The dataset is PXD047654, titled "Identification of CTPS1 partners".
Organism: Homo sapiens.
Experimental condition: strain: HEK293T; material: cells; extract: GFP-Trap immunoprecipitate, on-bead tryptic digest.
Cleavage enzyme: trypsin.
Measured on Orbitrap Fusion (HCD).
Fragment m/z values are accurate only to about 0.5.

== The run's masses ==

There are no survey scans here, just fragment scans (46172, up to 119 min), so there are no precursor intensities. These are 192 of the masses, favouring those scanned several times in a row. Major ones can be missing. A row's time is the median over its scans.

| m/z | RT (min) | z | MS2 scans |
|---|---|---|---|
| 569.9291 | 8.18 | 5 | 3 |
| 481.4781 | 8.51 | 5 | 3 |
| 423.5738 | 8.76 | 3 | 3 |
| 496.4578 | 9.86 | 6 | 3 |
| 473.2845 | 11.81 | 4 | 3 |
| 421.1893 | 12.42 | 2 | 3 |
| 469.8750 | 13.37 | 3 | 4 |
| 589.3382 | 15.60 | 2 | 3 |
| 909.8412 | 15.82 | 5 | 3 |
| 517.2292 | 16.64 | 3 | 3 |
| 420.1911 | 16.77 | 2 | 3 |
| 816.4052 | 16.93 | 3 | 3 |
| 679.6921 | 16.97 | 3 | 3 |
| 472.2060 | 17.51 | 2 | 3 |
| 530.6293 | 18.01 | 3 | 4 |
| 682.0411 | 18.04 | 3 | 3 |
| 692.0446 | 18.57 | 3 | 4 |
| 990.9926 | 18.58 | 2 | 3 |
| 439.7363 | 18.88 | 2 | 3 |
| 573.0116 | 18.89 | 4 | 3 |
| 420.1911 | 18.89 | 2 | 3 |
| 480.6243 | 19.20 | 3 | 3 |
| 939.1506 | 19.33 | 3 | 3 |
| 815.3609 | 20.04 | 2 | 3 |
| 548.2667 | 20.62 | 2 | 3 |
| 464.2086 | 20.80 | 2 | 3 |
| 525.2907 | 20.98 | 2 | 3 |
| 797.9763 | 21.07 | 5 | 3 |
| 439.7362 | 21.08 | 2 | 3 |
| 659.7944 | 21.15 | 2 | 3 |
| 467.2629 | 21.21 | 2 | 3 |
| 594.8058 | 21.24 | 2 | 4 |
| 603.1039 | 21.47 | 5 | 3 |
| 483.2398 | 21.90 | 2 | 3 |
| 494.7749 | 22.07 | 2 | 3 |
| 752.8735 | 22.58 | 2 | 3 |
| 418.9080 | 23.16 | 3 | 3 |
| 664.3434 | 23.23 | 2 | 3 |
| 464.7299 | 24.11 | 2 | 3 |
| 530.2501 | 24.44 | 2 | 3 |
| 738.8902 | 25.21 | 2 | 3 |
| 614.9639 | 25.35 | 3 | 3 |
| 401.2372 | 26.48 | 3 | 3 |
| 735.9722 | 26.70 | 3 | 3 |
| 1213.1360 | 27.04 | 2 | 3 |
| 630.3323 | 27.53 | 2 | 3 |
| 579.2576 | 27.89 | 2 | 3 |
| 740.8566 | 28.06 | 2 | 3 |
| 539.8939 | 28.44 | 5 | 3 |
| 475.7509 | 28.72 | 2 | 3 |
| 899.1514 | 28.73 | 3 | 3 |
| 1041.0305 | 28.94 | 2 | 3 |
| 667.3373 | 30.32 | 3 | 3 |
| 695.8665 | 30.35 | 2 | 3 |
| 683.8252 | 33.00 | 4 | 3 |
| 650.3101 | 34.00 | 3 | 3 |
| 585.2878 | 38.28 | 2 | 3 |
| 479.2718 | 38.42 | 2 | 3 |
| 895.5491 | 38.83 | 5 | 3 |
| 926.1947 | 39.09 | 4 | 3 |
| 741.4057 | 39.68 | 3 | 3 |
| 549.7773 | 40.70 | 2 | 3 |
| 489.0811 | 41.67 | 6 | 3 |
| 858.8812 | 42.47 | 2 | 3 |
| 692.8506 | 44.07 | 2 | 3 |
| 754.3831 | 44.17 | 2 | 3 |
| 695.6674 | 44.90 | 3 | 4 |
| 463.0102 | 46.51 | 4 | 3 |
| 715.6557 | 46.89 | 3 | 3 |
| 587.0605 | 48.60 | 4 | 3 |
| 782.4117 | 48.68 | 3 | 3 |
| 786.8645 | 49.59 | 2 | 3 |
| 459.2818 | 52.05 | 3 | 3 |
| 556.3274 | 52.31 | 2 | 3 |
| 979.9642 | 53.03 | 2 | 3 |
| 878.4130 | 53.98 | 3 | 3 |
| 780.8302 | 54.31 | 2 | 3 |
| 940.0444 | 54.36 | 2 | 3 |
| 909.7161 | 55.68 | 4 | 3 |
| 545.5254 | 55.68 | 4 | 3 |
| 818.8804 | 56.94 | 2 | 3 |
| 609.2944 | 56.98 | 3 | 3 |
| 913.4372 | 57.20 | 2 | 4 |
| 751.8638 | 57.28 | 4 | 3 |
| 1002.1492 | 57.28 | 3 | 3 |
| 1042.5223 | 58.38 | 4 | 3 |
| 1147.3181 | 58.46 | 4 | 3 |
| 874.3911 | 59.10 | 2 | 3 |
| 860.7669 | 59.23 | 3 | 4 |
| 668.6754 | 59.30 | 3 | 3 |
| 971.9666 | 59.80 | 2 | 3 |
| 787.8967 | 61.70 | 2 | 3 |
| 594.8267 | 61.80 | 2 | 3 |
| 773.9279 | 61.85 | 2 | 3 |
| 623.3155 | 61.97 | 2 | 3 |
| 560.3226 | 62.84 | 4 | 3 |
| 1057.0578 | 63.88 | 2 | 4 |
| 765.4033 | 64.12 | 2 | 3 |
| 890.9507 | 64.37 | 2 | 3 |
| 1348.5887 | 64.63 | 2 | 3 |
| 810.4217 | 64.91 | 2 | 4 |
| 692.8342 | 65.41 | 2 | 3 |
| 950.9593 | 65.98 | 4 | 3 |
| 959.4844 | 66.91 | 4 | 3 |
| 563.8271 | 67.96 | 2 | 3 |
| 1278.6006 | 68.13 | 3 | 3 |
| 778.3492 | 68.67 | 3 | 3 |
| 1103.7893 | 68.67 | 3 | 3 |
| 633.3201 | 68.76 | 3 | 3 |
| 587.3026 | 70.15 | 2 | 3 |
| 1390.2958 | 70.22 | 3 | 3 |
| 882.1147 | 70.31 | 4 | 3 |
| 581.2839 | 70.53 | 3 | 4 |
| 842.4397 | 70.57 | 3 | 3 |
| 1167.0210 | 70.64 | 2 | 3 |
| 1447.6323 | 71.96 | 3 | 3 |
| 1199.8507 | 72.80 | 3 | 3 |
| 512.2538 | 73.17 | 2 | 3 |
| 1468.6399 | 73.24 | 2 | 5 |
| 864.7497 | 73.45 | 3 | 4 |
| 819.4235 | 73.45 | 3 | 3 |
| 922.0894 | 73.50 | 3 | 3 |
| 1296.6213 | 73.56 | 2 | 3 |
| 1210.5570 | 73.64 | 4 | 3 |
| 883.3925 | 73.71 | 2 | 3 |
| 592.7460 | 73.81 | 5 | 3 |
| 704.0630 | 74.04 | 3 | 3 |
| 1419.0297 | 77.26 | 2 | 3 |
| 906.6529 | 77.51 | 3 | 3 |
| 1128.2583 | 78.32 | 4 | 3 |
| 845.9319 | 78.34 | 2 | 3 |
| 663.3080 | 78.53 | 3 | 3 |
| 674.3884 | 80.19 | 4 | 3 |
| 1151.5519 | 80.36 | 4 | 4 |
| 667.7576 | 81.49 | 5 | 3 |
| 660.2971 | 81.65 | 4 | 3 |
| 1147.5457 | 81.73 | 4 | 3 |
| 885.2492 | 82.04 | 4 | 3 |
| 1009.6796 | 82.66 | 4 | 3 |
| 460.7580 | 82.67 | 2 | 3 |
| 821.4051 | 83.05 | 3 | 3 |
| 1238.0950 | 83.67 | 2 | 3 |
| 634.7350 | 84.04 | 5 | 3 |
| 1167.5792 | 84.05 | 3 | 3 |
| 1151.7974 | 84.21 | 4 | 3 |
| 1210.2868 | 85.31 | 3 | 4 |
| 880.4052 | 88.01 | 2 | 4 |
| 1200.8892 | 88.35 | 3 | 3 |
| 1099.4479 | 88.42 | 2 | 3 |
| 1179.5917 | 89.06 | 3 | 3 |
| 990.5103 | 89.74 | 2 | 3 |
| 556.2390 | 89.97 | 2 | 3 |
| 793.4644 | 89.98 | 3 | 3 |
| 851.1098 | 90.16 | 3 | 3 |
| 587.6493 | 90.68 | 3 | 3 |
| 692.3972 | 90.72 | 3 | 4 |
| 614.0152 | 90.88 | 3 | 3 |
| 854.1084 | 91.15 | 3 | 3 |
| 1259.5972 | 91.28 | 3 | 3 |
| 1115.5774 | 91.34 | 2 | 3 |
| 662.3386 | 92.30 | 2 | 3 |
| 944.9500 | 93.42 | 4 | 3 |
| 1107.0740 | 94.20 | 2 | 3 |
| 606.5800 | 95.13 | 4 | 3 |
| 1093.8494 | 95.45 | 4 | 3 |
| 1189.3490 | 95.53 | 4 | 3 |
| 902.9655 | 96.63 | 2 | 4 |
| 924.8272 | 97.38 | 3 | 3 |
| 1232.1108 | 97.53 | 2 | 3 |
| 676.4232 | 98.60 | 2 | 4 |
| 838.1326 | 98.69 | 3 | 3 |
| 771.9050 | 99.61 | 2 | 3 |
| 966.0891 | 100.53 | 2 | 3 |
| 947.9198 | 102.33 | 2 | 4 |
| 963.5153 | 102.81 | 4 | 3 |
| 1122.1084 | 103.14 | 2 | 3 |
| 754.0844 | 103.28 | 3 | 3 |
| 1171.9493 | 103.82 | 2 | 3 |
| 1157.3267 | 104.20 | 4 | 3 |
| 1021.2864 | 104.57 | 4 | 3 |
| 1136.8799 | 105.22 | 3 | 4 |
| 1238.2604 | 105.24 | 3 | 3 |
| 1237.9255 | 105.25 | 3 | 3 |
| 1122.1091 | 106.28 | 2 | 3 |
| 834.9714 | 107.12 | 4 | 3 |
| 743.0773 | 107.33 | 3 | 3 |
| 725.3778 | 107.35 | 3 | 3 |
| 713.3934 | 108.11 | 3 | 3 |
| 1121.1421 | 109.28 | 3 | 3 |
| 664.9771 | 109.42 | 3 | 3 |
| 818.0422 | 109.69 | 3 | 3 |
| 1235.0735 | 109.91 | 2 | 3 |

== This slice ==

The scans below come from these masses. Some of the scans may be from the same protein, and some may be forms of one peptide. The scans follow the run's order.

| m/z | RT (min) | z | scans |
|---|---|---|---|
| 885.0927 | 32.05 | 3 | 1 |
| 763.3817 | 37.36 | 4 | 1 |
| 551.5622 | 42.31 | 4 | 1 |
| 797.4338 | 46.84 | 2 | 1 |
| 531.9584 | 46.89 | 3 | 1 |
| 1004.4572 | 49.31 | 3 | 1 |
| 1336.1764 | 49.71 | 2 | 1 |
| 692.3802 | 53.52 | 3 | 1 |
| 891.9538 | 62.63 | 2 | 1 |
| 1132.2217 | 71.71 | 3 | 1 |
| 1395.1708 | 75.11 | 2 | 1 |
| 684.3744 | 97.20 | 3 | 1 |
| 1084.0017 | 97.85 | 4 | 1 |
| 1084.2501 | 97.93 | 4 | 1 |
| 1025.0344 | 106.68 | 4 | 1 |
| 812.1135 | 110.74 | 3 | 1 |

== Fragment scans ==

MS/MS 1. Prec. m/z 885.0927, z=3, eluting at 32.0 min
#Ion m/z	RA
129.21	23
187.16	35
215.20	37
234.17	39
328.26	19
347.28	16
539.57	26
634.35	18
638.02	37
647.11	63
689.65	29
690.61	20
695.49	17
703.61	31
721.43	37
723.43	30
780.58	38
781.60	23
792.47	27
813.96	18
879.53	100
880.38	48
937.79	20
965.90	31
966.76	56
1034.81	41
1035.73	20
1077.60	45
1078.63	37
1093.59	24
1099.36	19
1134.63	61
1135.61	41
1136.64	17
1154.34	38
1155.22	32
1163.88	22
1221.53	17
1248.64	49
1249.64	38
Likeliest peptide: DVIEEHGPSEKAINGPTSASGDDISK
ID confidence: near certain
Protein: RNA-binding protein FXR1 (FXR1, P51114)
Fragment assignments: y1-H2O at 129.21, a2 at 187.16, b2 at 215.20, y2 at 234.17, b3 at 328.26, y3 at 347.28, y11^2 at 539.57, y6 at 634.35, b12^2 at 647.11, b13^2 at 703.61, y7 at 721.43, b6 at 723.43, y8 at 792.47, y24^3 at 813.96, y9 at 879.53, y9 M+1 at 880.38, y19^2 at 937.79, y20^2 at 965.90, y21^2 at 1034.81, y11 at 1077.60, y11 M+1 at 1078.63, b10 at 1093.59, y22^2 at 1099.36, y12 at 1134.63, y12 M+1 at 1135.61, b23^2 at 1154.34, y23^2 at 1163.88, b11 at 1221.53, y13 at 1248.64, y13 M+1 at 1249.64

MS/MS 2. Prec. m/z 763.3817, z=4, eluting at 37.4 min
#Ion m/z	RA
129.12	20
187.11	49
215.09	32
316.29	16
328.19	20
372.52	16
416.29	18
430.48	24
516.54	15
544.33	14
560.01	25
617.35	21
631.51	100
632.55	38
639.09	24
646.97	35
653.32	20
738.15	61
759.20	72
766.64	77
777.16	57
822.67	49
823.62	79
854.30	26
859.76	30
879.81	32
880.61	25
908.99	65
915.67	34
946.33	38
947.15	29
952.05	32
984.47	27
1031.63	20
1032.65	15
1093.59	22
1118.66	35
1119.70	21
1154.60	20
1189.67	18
Against scan 1, this peptide measures about 397.24 Da heavier. Recurring here: that scan's b2, b3, b10 and b12^2. Moved by the same mass, divided by the ion's charge: that scan's y2 to 631.51 (y5 here), y6 to 1031.63 (y9 here), y7 to 1118.66 (y10 here), y8 to 1189.67 (y11 here), y11^2 to 738.15 (y14^2 here).
Likeliest peptide: DVIEEHGPSEKAINGPTSASGDDISKLQR
ID confidence: near certain
Protein: RNA-binding protein FXR1 (FXR1, P51114)
Fragment assignments: a2 at 187.11, b2 at 215.09, y5^2 at 316.29, b3 at 328.19, y3 at 416.29, y7^2 or b8-H2O^2 at 430.48, y9^2 at 516.54, y4 at 544.33, y10^2 at 560.01, y5 at 631.51, y5 M+1 at 632.55, y12^2 at 639.09, b12^2 at 646.97, y14^2 at 738.15, parent-H2O^4 at 759.20, y15^2 at 766.64, y23^3 at 777.16, y24^3 at 822.67, y16^2 at 823.62, y7 at 859.76, y18^2 at 915.67, y27^3 at 946.33, y9 at 1031.63, y9 M+1 at 1032.65, b10 at 1093.59, y10 at 1118.66, y10 M+1 at 1119.70, y11 at 1189.67

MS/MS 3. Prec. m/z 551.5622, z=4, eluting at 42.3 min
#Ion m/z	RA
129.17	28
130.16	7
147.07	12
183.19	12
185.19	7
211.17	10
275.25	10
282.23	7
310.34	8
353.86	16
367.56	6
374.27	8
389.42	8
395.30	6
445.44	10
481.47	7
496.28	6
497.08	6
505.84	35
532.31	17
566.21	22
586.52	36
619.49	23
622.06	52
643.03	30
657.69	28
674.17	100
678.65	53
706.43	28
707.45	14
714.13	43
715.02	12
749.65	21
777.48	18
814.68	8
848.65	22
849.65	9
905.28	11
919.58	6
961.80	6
Likeliest peptide: (ac)-AAPLLHTRLPGDAAASSSAVKK
ID confidence: near certain
Protein: RNA polymerase I-specific transcription initiation factor RRN3 (RRN3, Q9NYV6)
Fragment assignments: y1-H2O at 129.17, y1 at 147.07, b2 at 185.19, y2 at 275.25, b3 at 282.23, y6^2 at 310.34, y7^2 at 353.86, y3 at 374.27, y8^2 at 389.42, b4 at 395.30, y4 at 445.44, y5 at 532.31, y17^3 at 566.21, y6 at 619.49, b12^2 at 643.03, y20^3 at 674.17, b13^2 at 678.65, y7 at 706.43, y7 M+1 at 707.45, b14^2 at 714.13, b15^2 at 749.65, y8 at 777.48, y9 or y17^2 at 848.65, y18^2 at 905.28, y10 at 919.58, y19^2 at 961.80

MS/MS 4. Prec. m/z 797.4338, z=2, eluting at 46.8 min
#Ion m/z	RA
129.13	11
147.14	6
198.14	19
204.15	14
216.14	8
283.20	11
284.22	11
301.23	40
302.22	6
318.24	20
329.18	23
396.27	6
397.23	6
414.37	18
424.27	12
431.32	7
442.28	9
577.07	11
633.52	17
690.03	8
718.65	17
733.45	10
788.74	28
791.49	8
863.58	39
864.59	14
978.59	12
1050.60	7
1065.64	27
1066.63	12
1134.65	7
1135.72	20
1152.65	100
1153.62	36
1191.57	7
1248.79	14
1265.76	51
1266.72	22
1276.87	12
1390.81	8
Likeliest peptide: GTGLLSSDYRIINGK
ID confidence: near certain
Protein: Zinc finger CCCH-type antiviral protein 1 (ZC3HAV1, Q7Z2W4)
Fragment assignments: y1-H2O at 129.13, y1 at 147.14, b3-H2O at 198.14, y2 at 204.15, b3 at 216.14, a4 or y3-NH3 at 301.23, y3 at 318.24, b4 at 329.18, a5 at 414.37, b5-H2O at 424.27, y4 at 431.32, b5 at 442.28, y10^2 at 577.07, y11^2 at 633.52, y12^2 at 690.03, y13^2 at 718.65, parent-H2O^2 at 788.74, y7 at 863.58, y7 M+1 at 864.59, y8 at 978.59, b10 at 1050.60, y9 at 1065.64, y9 M+1 at 1066.63, y10-H2O at 1134.65, y10-NH3 or a11 at 1135.72, y10 at 1152.65, y10 M+1 at 1153.62, a12 or y11-NH3 at 1248.79, y11 at 1265.76, y11 M+1 at 1266.72, b12 at 1276.87, b13 at 1390.81

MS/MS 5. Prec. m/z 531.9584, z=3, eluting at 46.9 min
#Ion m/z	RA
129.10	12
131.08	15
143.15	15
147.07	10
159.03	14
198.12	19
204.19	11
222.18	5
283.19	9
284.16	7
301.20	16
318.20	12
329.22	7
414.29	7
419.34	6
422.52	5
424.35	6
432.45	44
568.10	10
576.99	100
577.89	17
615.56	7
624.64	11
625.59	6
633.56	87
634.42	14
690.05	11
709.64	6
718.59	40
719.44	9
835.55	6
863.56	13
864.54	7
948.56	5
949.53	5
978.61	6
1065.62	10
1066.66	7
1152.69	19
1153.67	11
The same neutral mass as scan 4, at another charge and at about the same time. Shared peaks include scan 4's y7, y8, y9, y10, y10^2, y11^2, y12^2 and y13^2.
Likeliest peptide: GTGLLSSDYRIINGK
ID confidence: near certain
Protein: Zinc finger CCCH-type antiviral protein 1 (ZC3HAV1, Q7Z2W4)
Fragment assignments: y1-H2O at 129.10, a2 at 131.08, y1 at 147.07, b2 at 159.03, b3-H2O at 198.12, y2 at 204.19, y3-NH3 or a4 at 301.20, y3 at 318.20, b4 at 329.22, b5-H2O at 424.35, y7^2 at 432.45, y10^2 at 576.99, y11^2 at 633.56, y12^2 at 690.05, y13-H2O^2 at 709.64, y13^2 at 718.59, y7 at 863.56, y7 M+1 at 864.54, y8 at 978.61, y9 at 1065.62, y9 M+1 at 1066.66, y10 at 1152.69, y10 M+1 at 1153.67

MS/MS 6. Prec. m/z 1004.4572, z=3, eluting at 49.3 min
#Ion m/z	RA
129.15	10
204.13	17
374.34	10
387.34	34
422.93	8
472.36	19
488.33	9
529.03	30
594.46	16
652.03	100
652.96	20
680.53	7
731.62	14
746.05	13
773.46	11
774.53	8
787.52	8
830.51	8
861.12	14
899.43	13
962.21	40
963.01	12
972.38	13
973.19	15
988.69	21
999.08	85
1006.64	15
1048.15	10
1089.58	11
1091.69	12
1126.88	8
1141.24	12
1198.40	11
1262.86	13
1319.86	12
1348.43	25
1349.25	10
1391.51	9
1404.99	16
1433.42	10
Likeliest peptide: RRTDEDAVLMDGMTESDTASVNENGLGK
ID confidence: near certain
Protein: a variant or close relative of RNA-binding protein FXR1 (FXR1, P51114)
Fragment assignments: a1 or y1-H2O at 129.15, y2 at 204.13, y4 at 374.34, b6^2 at 387.34, b7^2 at 422.93, b8^2 at 472.36, y5 at 488.33, b9^2 at 529.03, b10^2 at 594.46, b11^2 at 652.03, b12^2 at 680.53, y7 at 731.62, b13^2 at 746.05, b6 at 773.46, b14-H2O^2 at 787.52, y8 at 830.51, b15^2 at 861.12, y9-H2O or b25^3 at 899.43, b17^2 at 962.21, y10 at 988.69, b19^2 at 1048.15, y11 at 1089.58, b20^2 at 1091.69, b21^2 at 1141.24, b22^2 at 1198.40, b23^2 at 1262.86, b24^2 at 1319.86, b25^2 at 1348.43, b26^2 at 1404.99, b27^2 at 1433.42

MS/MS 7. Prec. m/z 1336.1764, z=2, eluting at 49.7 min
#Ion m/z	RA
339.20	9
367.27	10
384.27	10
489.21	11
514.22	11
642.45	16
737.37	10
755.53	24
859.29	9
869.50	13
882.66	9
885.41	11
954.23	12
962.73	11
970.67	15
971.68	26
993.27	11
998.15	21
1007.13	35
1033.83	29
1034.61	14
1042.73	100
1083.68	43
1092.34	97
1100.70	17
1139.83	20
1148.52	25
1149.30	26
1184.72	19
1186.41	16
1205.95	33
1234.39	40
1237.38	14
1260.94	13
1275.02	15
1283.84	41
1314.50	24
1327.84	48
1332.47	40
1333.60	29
Likeliest peptide: TPGEEKINTLKEENTQEAAVLNGVS
ID confidence: near certain
Protein: RNA-binding protein FXR1 (FXR1, P51114)
Fragment assignments: b4-H2O at 367.27, y5 at 489.21, b5 at 514.22, b6 at 642.45, b7-H2O at 737.37, b7 at 755.53, b8 at 869.50, b9 at 970.67, b17^2 at 971.68, b18^2 at 1007.13, b19^2 at 1042.73, b10 at 1083.68, b20^2 at 1092.34, y12-H2O at 1184.72, b22^2 at 1205.95, b23^2 at 1234.39, y23^2 at 1237.38, b24^2 at 1283.84

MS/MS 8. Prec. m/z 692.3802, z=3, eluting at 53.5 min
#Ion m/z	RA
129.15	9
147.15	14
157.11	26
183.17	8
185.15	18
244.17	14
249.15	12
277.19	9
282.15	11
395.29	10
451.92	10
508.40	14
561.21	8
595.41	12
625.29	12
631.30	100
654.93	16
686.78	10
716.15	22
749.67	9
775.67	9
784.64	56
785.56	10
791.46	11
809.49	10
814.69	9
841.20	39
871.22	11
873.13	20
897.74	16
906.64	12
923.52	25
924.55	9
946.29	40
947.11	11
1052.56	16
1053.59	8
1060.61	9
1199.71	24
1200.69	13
Relative to scan 3, this peptide measures about 128.10 Da lighter. The peaks in common include that scan's b2, b3, b4, b15^2 and y1. Moved by the same mass, divided by the ion's charge: that scan's y10 to 791.46 (y9 here), y18^2 to 841.20 (y17^2 here), y19^2 to 897.74 (y18^2 here), y20^3 to 631.30 (y19^3 here).
Likeliest peptide: (ac)-AAPLLHTRLPGDAAASSSAVK
ID confidence: near certain
Protein: RNA polymerase I-specific transcription initiation factor RRN3 (RRN3, Q9NYV6)
Fragment assignments: y1-H2O at 129.15, y1 at 147.15, a2 at 157.11, b2 at 185.15, b3 at 282.15, b4 at 395.29, b8^2 at 451.92, b5 or b9^2 at 508.40, y19^3 at 631.30, y20^3 at 654.93, parent-H2O^3 at 686.78, y15^2 at 716.15, b15^2 at 749.67, y16-H2O^2 at 775.67, y16^2 at 784.64, y9 at 791.46, y17^2 at 841.20, b18-H2O^2 at 871.22, y18^2 at 897.74, b19-H2O^2 or y10 at 906.64, y19^2 at 946.29, y12 at 1060.61

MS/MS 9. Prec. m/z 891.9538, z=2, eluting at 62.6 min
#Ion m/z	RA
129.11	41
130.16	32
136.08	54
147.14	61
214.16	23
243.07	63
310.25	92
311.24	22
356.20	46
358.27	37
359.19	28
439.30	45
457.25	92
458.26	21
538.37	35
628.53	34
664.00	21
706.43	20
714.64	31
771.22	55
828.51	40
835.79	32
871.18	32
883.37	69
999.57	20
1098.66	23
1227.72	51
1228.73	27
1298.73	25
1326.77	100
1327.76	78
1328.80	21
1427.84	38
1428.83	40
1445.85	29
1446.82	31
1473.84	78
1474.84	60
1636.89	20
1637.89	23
Likeliest peptide: (ac)-AELTVEVRGSNGAFYK
ID confidence: near certain
Protein: RNA-binding protein FXR1 (FXR1, P51114)
Fragment assignments: y1-H2O at 129.11, immonium Y at 136.08, y1 at 147.14, b2 at 243.07, y2 at 310.25, b3 at 356.20, b4-H2O or y3-H2O at 439.30, b4 or y3 at 457.25, b5-H2O at 538.37, b12^2 at 628.53, y12^2 or b13^2 at 664.00, y13^2 at 714.64, y14^2 at 771.22, y15^2 at 835.79, parent-H2O^2 at 883.37, y9 at 999.57, y10 at 1098.66, y11 at 1227.72, y11 M+1 at 1228.73, a13 at 1298.73, y12 at 1326.77, y12 M+1 at 1327.76, y13 at 1427.84, y13 M+1 at 1428.83, a14 at 1445.85, b14 at 1473.84, b14 M+1 at 1474.84, b15 at 1636.89, b15 M+1 at 1637.89

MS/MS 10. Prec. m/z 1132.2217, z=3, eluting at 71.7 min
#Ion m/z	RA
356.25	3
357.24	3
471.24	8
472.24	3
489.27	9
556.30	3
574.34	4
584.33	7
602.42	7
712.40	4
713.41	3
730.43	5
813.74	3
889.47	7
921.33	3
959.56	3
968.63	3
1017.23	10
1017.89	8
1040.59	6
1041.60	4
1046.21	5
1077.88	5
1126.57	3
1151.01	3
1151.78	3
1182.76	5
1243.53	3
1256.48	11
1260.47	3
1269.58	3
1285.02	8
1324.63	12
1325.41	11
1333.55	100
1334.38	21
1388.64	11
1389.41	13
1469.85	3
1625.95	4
Likeliest peptide: SGTQDIQPGPLFNNNADGVATDITSTRSLNYK
ID confidence: very likely
Protein: Zinc finger CCCH-type antiviral protein 1 (ZC3HAV1, Q7Z2W4)
Fragment assignments: b4-H2O at 356.25, b5-H2O at 471.24, b5 at 489.27, a6 at 574.34, b6-H2O at 584.33, b6 at 602.42, b7-H2O at 712.40, b7 at 730.43, y15^2 at 813.74, y8 at 968.63, b21-H2O^2 at 1040.59, y20^2 at 1077.88, parent-H2O^3 at 1126.57, y21^2 at 1151.01, y10 at 1182.76, y23^2 at 1256.48, y24^2 at 1285.02, y25-H2O^2 or y25-NH3^2 at 1324.63, y25^2 at 1333.55, y26-H2O^2 or y26-NH3^2 at 1388.64

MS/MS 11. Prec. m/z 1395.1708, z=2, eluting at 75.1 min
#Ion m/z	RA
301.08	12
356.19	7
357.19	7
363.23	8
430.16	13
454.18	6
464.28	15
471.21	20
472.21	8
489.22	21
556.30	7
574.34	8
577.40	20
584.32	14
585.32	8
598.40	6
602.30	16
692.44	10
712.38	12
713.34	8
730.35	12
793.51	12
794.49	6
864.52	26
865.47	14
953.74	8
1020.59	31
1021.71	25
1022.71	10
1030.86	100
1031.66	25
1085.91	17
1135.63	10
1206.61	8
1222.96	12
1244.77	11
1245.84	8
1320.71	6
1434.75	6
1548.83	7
Compared with scan 10, the neutral mass is about 605.32 Da lighter. The peaks in common include that scan's b5, b6 and b7. Moved by the same mass, divided by the ion's charge: that scan's y8 to 363.23 (y3 here), y10 to 577.40 (y5 here), y23^2 to 953.74 (y18^2 here), y25^2 to 1030.86 (y20^2 here).
Likeliest peptide: SGTQDIQPGPLFNNNADGVATDITSTR
ID confidence: near certain
Protein: Zinc finger CCCH-type antiviral protein 1 (ZC3HAV1, Q7Z2W4)
Fragment assignments: b4-H2O at 356.19, b4-NH3 at 357.19, y3 at 363.23, y4 at 464.28, b5-H2O at 471.21, b5 at 489.22, a6 at 574.34, y5 at 577.40, b6-H2O at 584.32, b6 at 602.30, y6 at 692.44, b7-H2O at 712.38, b7 at 730.35, y7 at 793.51, y7 M+1 at 794.49, y8 at 864.52, y8 M+1 at 865.47, y18^2 at 953.74, y10 at 1020.59, y10 M+1 at 1021.71, y20^2 at 1030.86, y11 at 1135.63, y12 at 1206.61, y13 at 1320.71, y14 at 1434.75, y15 at 1548.83

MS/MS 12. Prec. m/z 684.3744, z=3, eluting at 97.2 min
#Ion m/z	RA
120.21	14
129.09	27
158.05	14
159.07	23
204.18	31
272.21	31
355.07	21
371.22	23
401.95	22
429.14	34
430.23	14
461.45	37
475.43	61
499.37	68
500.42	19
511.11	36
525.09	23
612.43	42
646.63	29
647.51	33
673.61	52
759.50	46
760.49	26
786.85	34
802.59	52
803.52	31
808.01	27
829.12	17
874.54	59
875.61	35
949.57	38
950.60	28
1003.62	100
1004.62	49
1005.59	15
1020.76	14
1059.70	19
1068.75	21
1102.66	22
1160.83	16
Likeliest peptide: KARGFLEFVEDFIQVPR
ID confidence: near certain
Protein: RNA-binding protein FXR1 (FXR1, P51114)
Fragment assignments: immonium F at 120.21, y1-NH3 at 158.05, y2 at 272.21, y3 at 371.22, b7^2 at 401.95, b8^2 at 475.43, y4 at 499.37, y4 M+1 at 500.42, b9^2 at 525.09, y5 at 612.43, b6 at 673.61, y6 at 759.50, y6 M+1 at 760.49, b7 at 802.59, b7 M+1 at 803.52, y7 at 874.54, y7 M+1 at 875.61, b8 at 949.57, b8 M+1 at 950.60, y8 at 1003.62, y8 M+1 at 1004.62, y9 at 1102.66

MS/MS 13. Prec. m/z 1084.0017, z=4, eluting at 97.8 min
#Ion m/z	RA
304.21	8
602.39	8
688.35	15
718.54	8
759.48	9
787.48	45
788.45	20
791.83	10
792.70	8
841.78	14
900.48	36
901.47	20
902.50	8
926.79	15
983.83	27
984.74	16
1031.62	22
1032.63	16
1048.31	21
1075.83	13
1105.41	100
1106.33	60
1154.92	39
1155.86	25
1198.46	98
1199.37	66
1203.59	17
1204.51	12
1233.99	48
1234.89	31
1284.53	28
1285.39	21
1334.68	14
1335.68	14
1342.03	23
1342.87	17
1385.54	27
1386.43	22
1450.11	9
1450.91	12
Likeliest peptide: RTDEDAVLMDGMTESDTASVNENGLVTVADYISRAESQSR
ID confidence: very likely
Protein: RNA-binding protein FXR1 (FXR1, P51114)
Fragment assignments: b11^2 at 602.39, b6 at 688.35, b13^2 at 718.54, a7 at 759.48, b7 at 787.48, b7 M+1 at 788.45, b8 at 900.48, b8 M+1 at 901.47, y17^2 at 926.79, y18^2 at 983.83, b9 at 1031.62, b9 M+1 at 1032.63, y19^2 at 1048.31, y20^2 at 1105.41, y21^2 at 1154.92, y22^2 at 1198.46, b11 at 1203.59, b11 M+1 at 1204.51, y23^2 at 1233.99, y24^2 at 1284.53, b12 at 1334.68, b12 M+1 at 1335.68, y25^2 at 1342.03, y26^2 at 1385.54, y27^2 at 1450.11

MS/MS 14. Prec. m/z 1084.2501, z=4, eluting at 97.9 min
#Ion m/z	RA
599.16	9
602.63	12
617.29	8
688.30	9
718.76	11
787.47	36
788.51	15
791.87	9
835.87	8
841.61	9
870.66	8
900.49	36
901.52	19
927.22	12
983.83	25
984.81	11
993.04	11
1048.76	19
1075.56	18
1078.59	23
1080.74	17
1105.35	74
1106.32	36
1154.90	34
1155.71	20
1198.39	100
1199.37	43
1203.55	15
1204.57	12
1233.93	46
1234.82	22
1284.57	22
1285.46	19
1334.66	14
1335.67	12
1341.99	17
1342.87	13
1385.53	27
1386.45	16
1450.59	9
Relative to scan 13, the neutral mass is about 0.99 Da heavier. Recurring here: scan 13's b13^2, y19^2, y20^2, y21^2, y22^2, y24^2, y26^2 and y27^2.
Likeliest peptide: RTDEDAVLMDGMTESDTASVNEN(deam)GLVTVADYISRAESQSR
ID confidence: likely
Competing matches: RTDEDAVLMDGMTESDTASVNENGLVTVADYISRAESQ(deam)SR (long shot)
These differ only in where the modification sits.
Protein: RNA-binding protein FXR1 (FXR1, P51114), if the peptide is right
Fragment assignments under the best match: y10^2 or b5-H2O at 599.16, b11^2 at 602.63, b5 at 617.29, b6 at 688.30, b13^2 at 718.76, b7 at 787.47, b7 M+1 at 788.51, y14^2 at 791.87, y15^2 at 841.61, b8 at 900.49, b8 M+1 at 901.52, y19^2 at 1048.76, y20^2 at 1105.35, y21^2 at 1154.90, y22^2 at 1198.39, b11 at 1203.55, b11 M+1 at 1204.57, y24^2 at 1284.57, b12 at 1334.66, b12 M+1 at 1335.67, y26^2 at 1385.53, y27^2 at 1450.59

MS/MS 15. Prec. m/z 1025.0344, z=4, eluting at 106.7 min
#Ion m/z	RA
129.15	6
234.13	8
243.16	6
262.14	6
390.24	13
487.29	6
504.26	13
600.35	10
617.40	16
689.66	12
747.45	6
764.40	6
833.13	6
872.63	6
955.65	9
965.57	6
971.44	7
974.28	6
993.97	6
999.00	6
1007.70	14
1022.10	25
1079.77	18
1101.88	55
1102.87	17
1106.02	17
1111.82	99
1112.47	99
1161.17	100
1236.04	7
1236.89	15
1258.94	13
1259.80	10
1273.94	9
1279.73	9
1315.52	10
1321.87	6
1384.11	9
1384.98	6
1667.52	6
Likeliest peptide: NFQNIFPPSATLHLSNIPPSVAEEDLRTLFANTGGTVK picked at isotope +1
ID confidence: very likely
Protein: Polypyrimidine tract-binding protein 2 (PTBP2, Q9UKA9)
Fragment assignments: y1-H2O at 129.15, a2 at 234.13, b2 at 262.14, b3 at 390.24, b4-NH3 at 487.29, b4 at 504.26, b5-NH3 at 600.35, b5 at 617.40, y13^2 at 689.66, b6 at 764.40, y10 at 1007.70, y21^2 at 1101.88, y32-H2O^3 or y32-NH3^3 at 1106.02, y32^3 at 1111.82, y24^2 at 1258.94, y25^2 at 1315.52, y26^2 at 1384.11

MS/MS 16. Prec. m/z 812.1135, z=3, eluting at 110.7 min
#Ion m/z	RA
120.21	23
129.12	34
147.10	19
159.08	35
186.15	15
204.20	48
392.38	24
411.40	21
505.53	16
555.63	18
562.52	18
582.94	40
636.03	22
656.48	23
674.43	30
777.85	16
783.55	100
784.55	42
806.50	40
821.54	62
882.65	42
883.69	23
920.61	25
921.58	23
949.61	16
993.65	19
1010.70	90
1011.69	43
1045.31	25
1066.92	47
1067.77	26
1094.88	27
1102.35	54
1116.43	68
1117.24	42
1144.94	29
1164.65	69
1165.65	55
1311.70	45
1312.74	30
Likeliest peptide: ARGFLEFVEDFIQVPRNLVGK
ID confidence: near certain
Protein: RNA-binding protein FXR1 (FXR1, P51114)
Fragment assignments: immonium F at 120.21, y1-H2O at 129.12, y1 at 147.10, y2-H2O at 186.15, y2 at 204.20, y7^2 at 392.38, b7^2 at 411.40, y10^2 at 562.52, b10^2 at 582.94, y11^2 or b16^3 at 636.03, b11^2 or b6-H2O at 656.48, b6 at 674.43, y7 at 783.55, y7 M+1 at 784.55, parent-H2O^3 at 806.50, b7 at 821.54, y8 at 882.65, y8 M+1 at 883.69, b8 at 920.61, y9-NH3 or y17-NH3^2 at 993.65, y9 at 1010.70, y9 M+1 at 1011.69, b18^2 at 1066.92, b19^2 at 1116.43, b20^2 at 1144.94, b10 at 1164.65, b10 M+1 at 1165.65, b11 at 1311.70, b11 M+1 at 1312.74

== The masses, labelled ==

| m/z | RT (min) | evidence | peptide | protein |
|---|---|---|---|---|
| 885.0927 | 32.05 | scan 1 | DVIEEHGPSEKAINGPTSASGDDISK | FXR1 |
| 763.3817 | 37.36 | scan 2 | DVIEEHGPSEKAINGPTSASGDDISKLQR | FXR1 |
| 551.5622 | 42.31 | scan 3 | (ac)-AAPLLHTRLPGDAAASSSAVKK | RRN3 |
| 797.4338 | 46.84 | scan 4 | GTGLLSSDYRIINGK | ZC3HAV1 |
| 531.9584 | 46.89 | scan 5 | GTGLLSSDYRIINGK | ZC3HAV1 |
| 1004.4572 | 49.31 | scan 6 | RRTDEDAVLMDGMTESDTASVNENGLGK | a variant or close relative of FXR1 |
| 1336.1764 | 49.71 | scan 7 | TPGEEKINTLKEENTQEAAVLNGVS | FXR1 |
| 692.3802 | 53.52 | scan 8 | (ac)-AAPLLHTRLPGDAAASSSAVK | RRN3 |
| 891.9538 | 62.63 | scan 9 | (ac)-AELTVEVRGSNGAFYK | FXR1 |
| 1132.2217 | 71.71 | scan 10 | SGTQDIQPGPLFNNNADGVATDITSTRSLNYK | ZC3HAV1 |
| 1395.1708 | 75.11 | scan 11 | SGTQDIQPGPLFNNNADGVATDITSTR | ZC3HAV1 |
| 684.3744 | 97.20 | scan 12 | KARGFLEFVEDFIQVPR | FXR1 |
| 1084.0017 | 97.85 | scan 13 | RTDEDAVLMDGMTESDTASVNENGLVTVADYISRAESQSR | FXR1 |
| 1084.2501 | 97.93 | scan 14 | RTDEDAVLMDGMTESDTASVNEN(deam)GLVTVADYISRAESQSR (uncertain) | FXR1, if the peptide is right |
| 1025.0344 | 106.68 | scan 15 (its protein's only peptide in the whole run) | NFQNIFPPSATLHLSNIPPSVAEEDLRTLFANTGGTVK picked at isotope +1 | PTBP2 (rests on one peptide) |
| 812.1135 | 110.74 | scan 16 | ARGFLEFVEDFIQVPRNLVGK | FXR1 |

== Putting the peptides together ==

- Scans 1, 2, 6, 7, 9, 12, 13 and 16: 8 peptides of RNA-binding protein FXR1 (FXR1, P51114) or of its close relatives. Scan 14 may belong here too.
- Scans 3 and 8: 2 peptides of RNA polymerase I-specific transcription initiation factor RRN3 (RRN3, Q9NYV6). These scans cover residues 2-23 of its 651 residues.
- Scans 4, 5, 10 and 11: 3 peptides of Zinc finger CCCH-type antiviral protein 1 (ZC3HAV1, Q7Z2W4). These scans cover residues 402-448 of its 902 residues.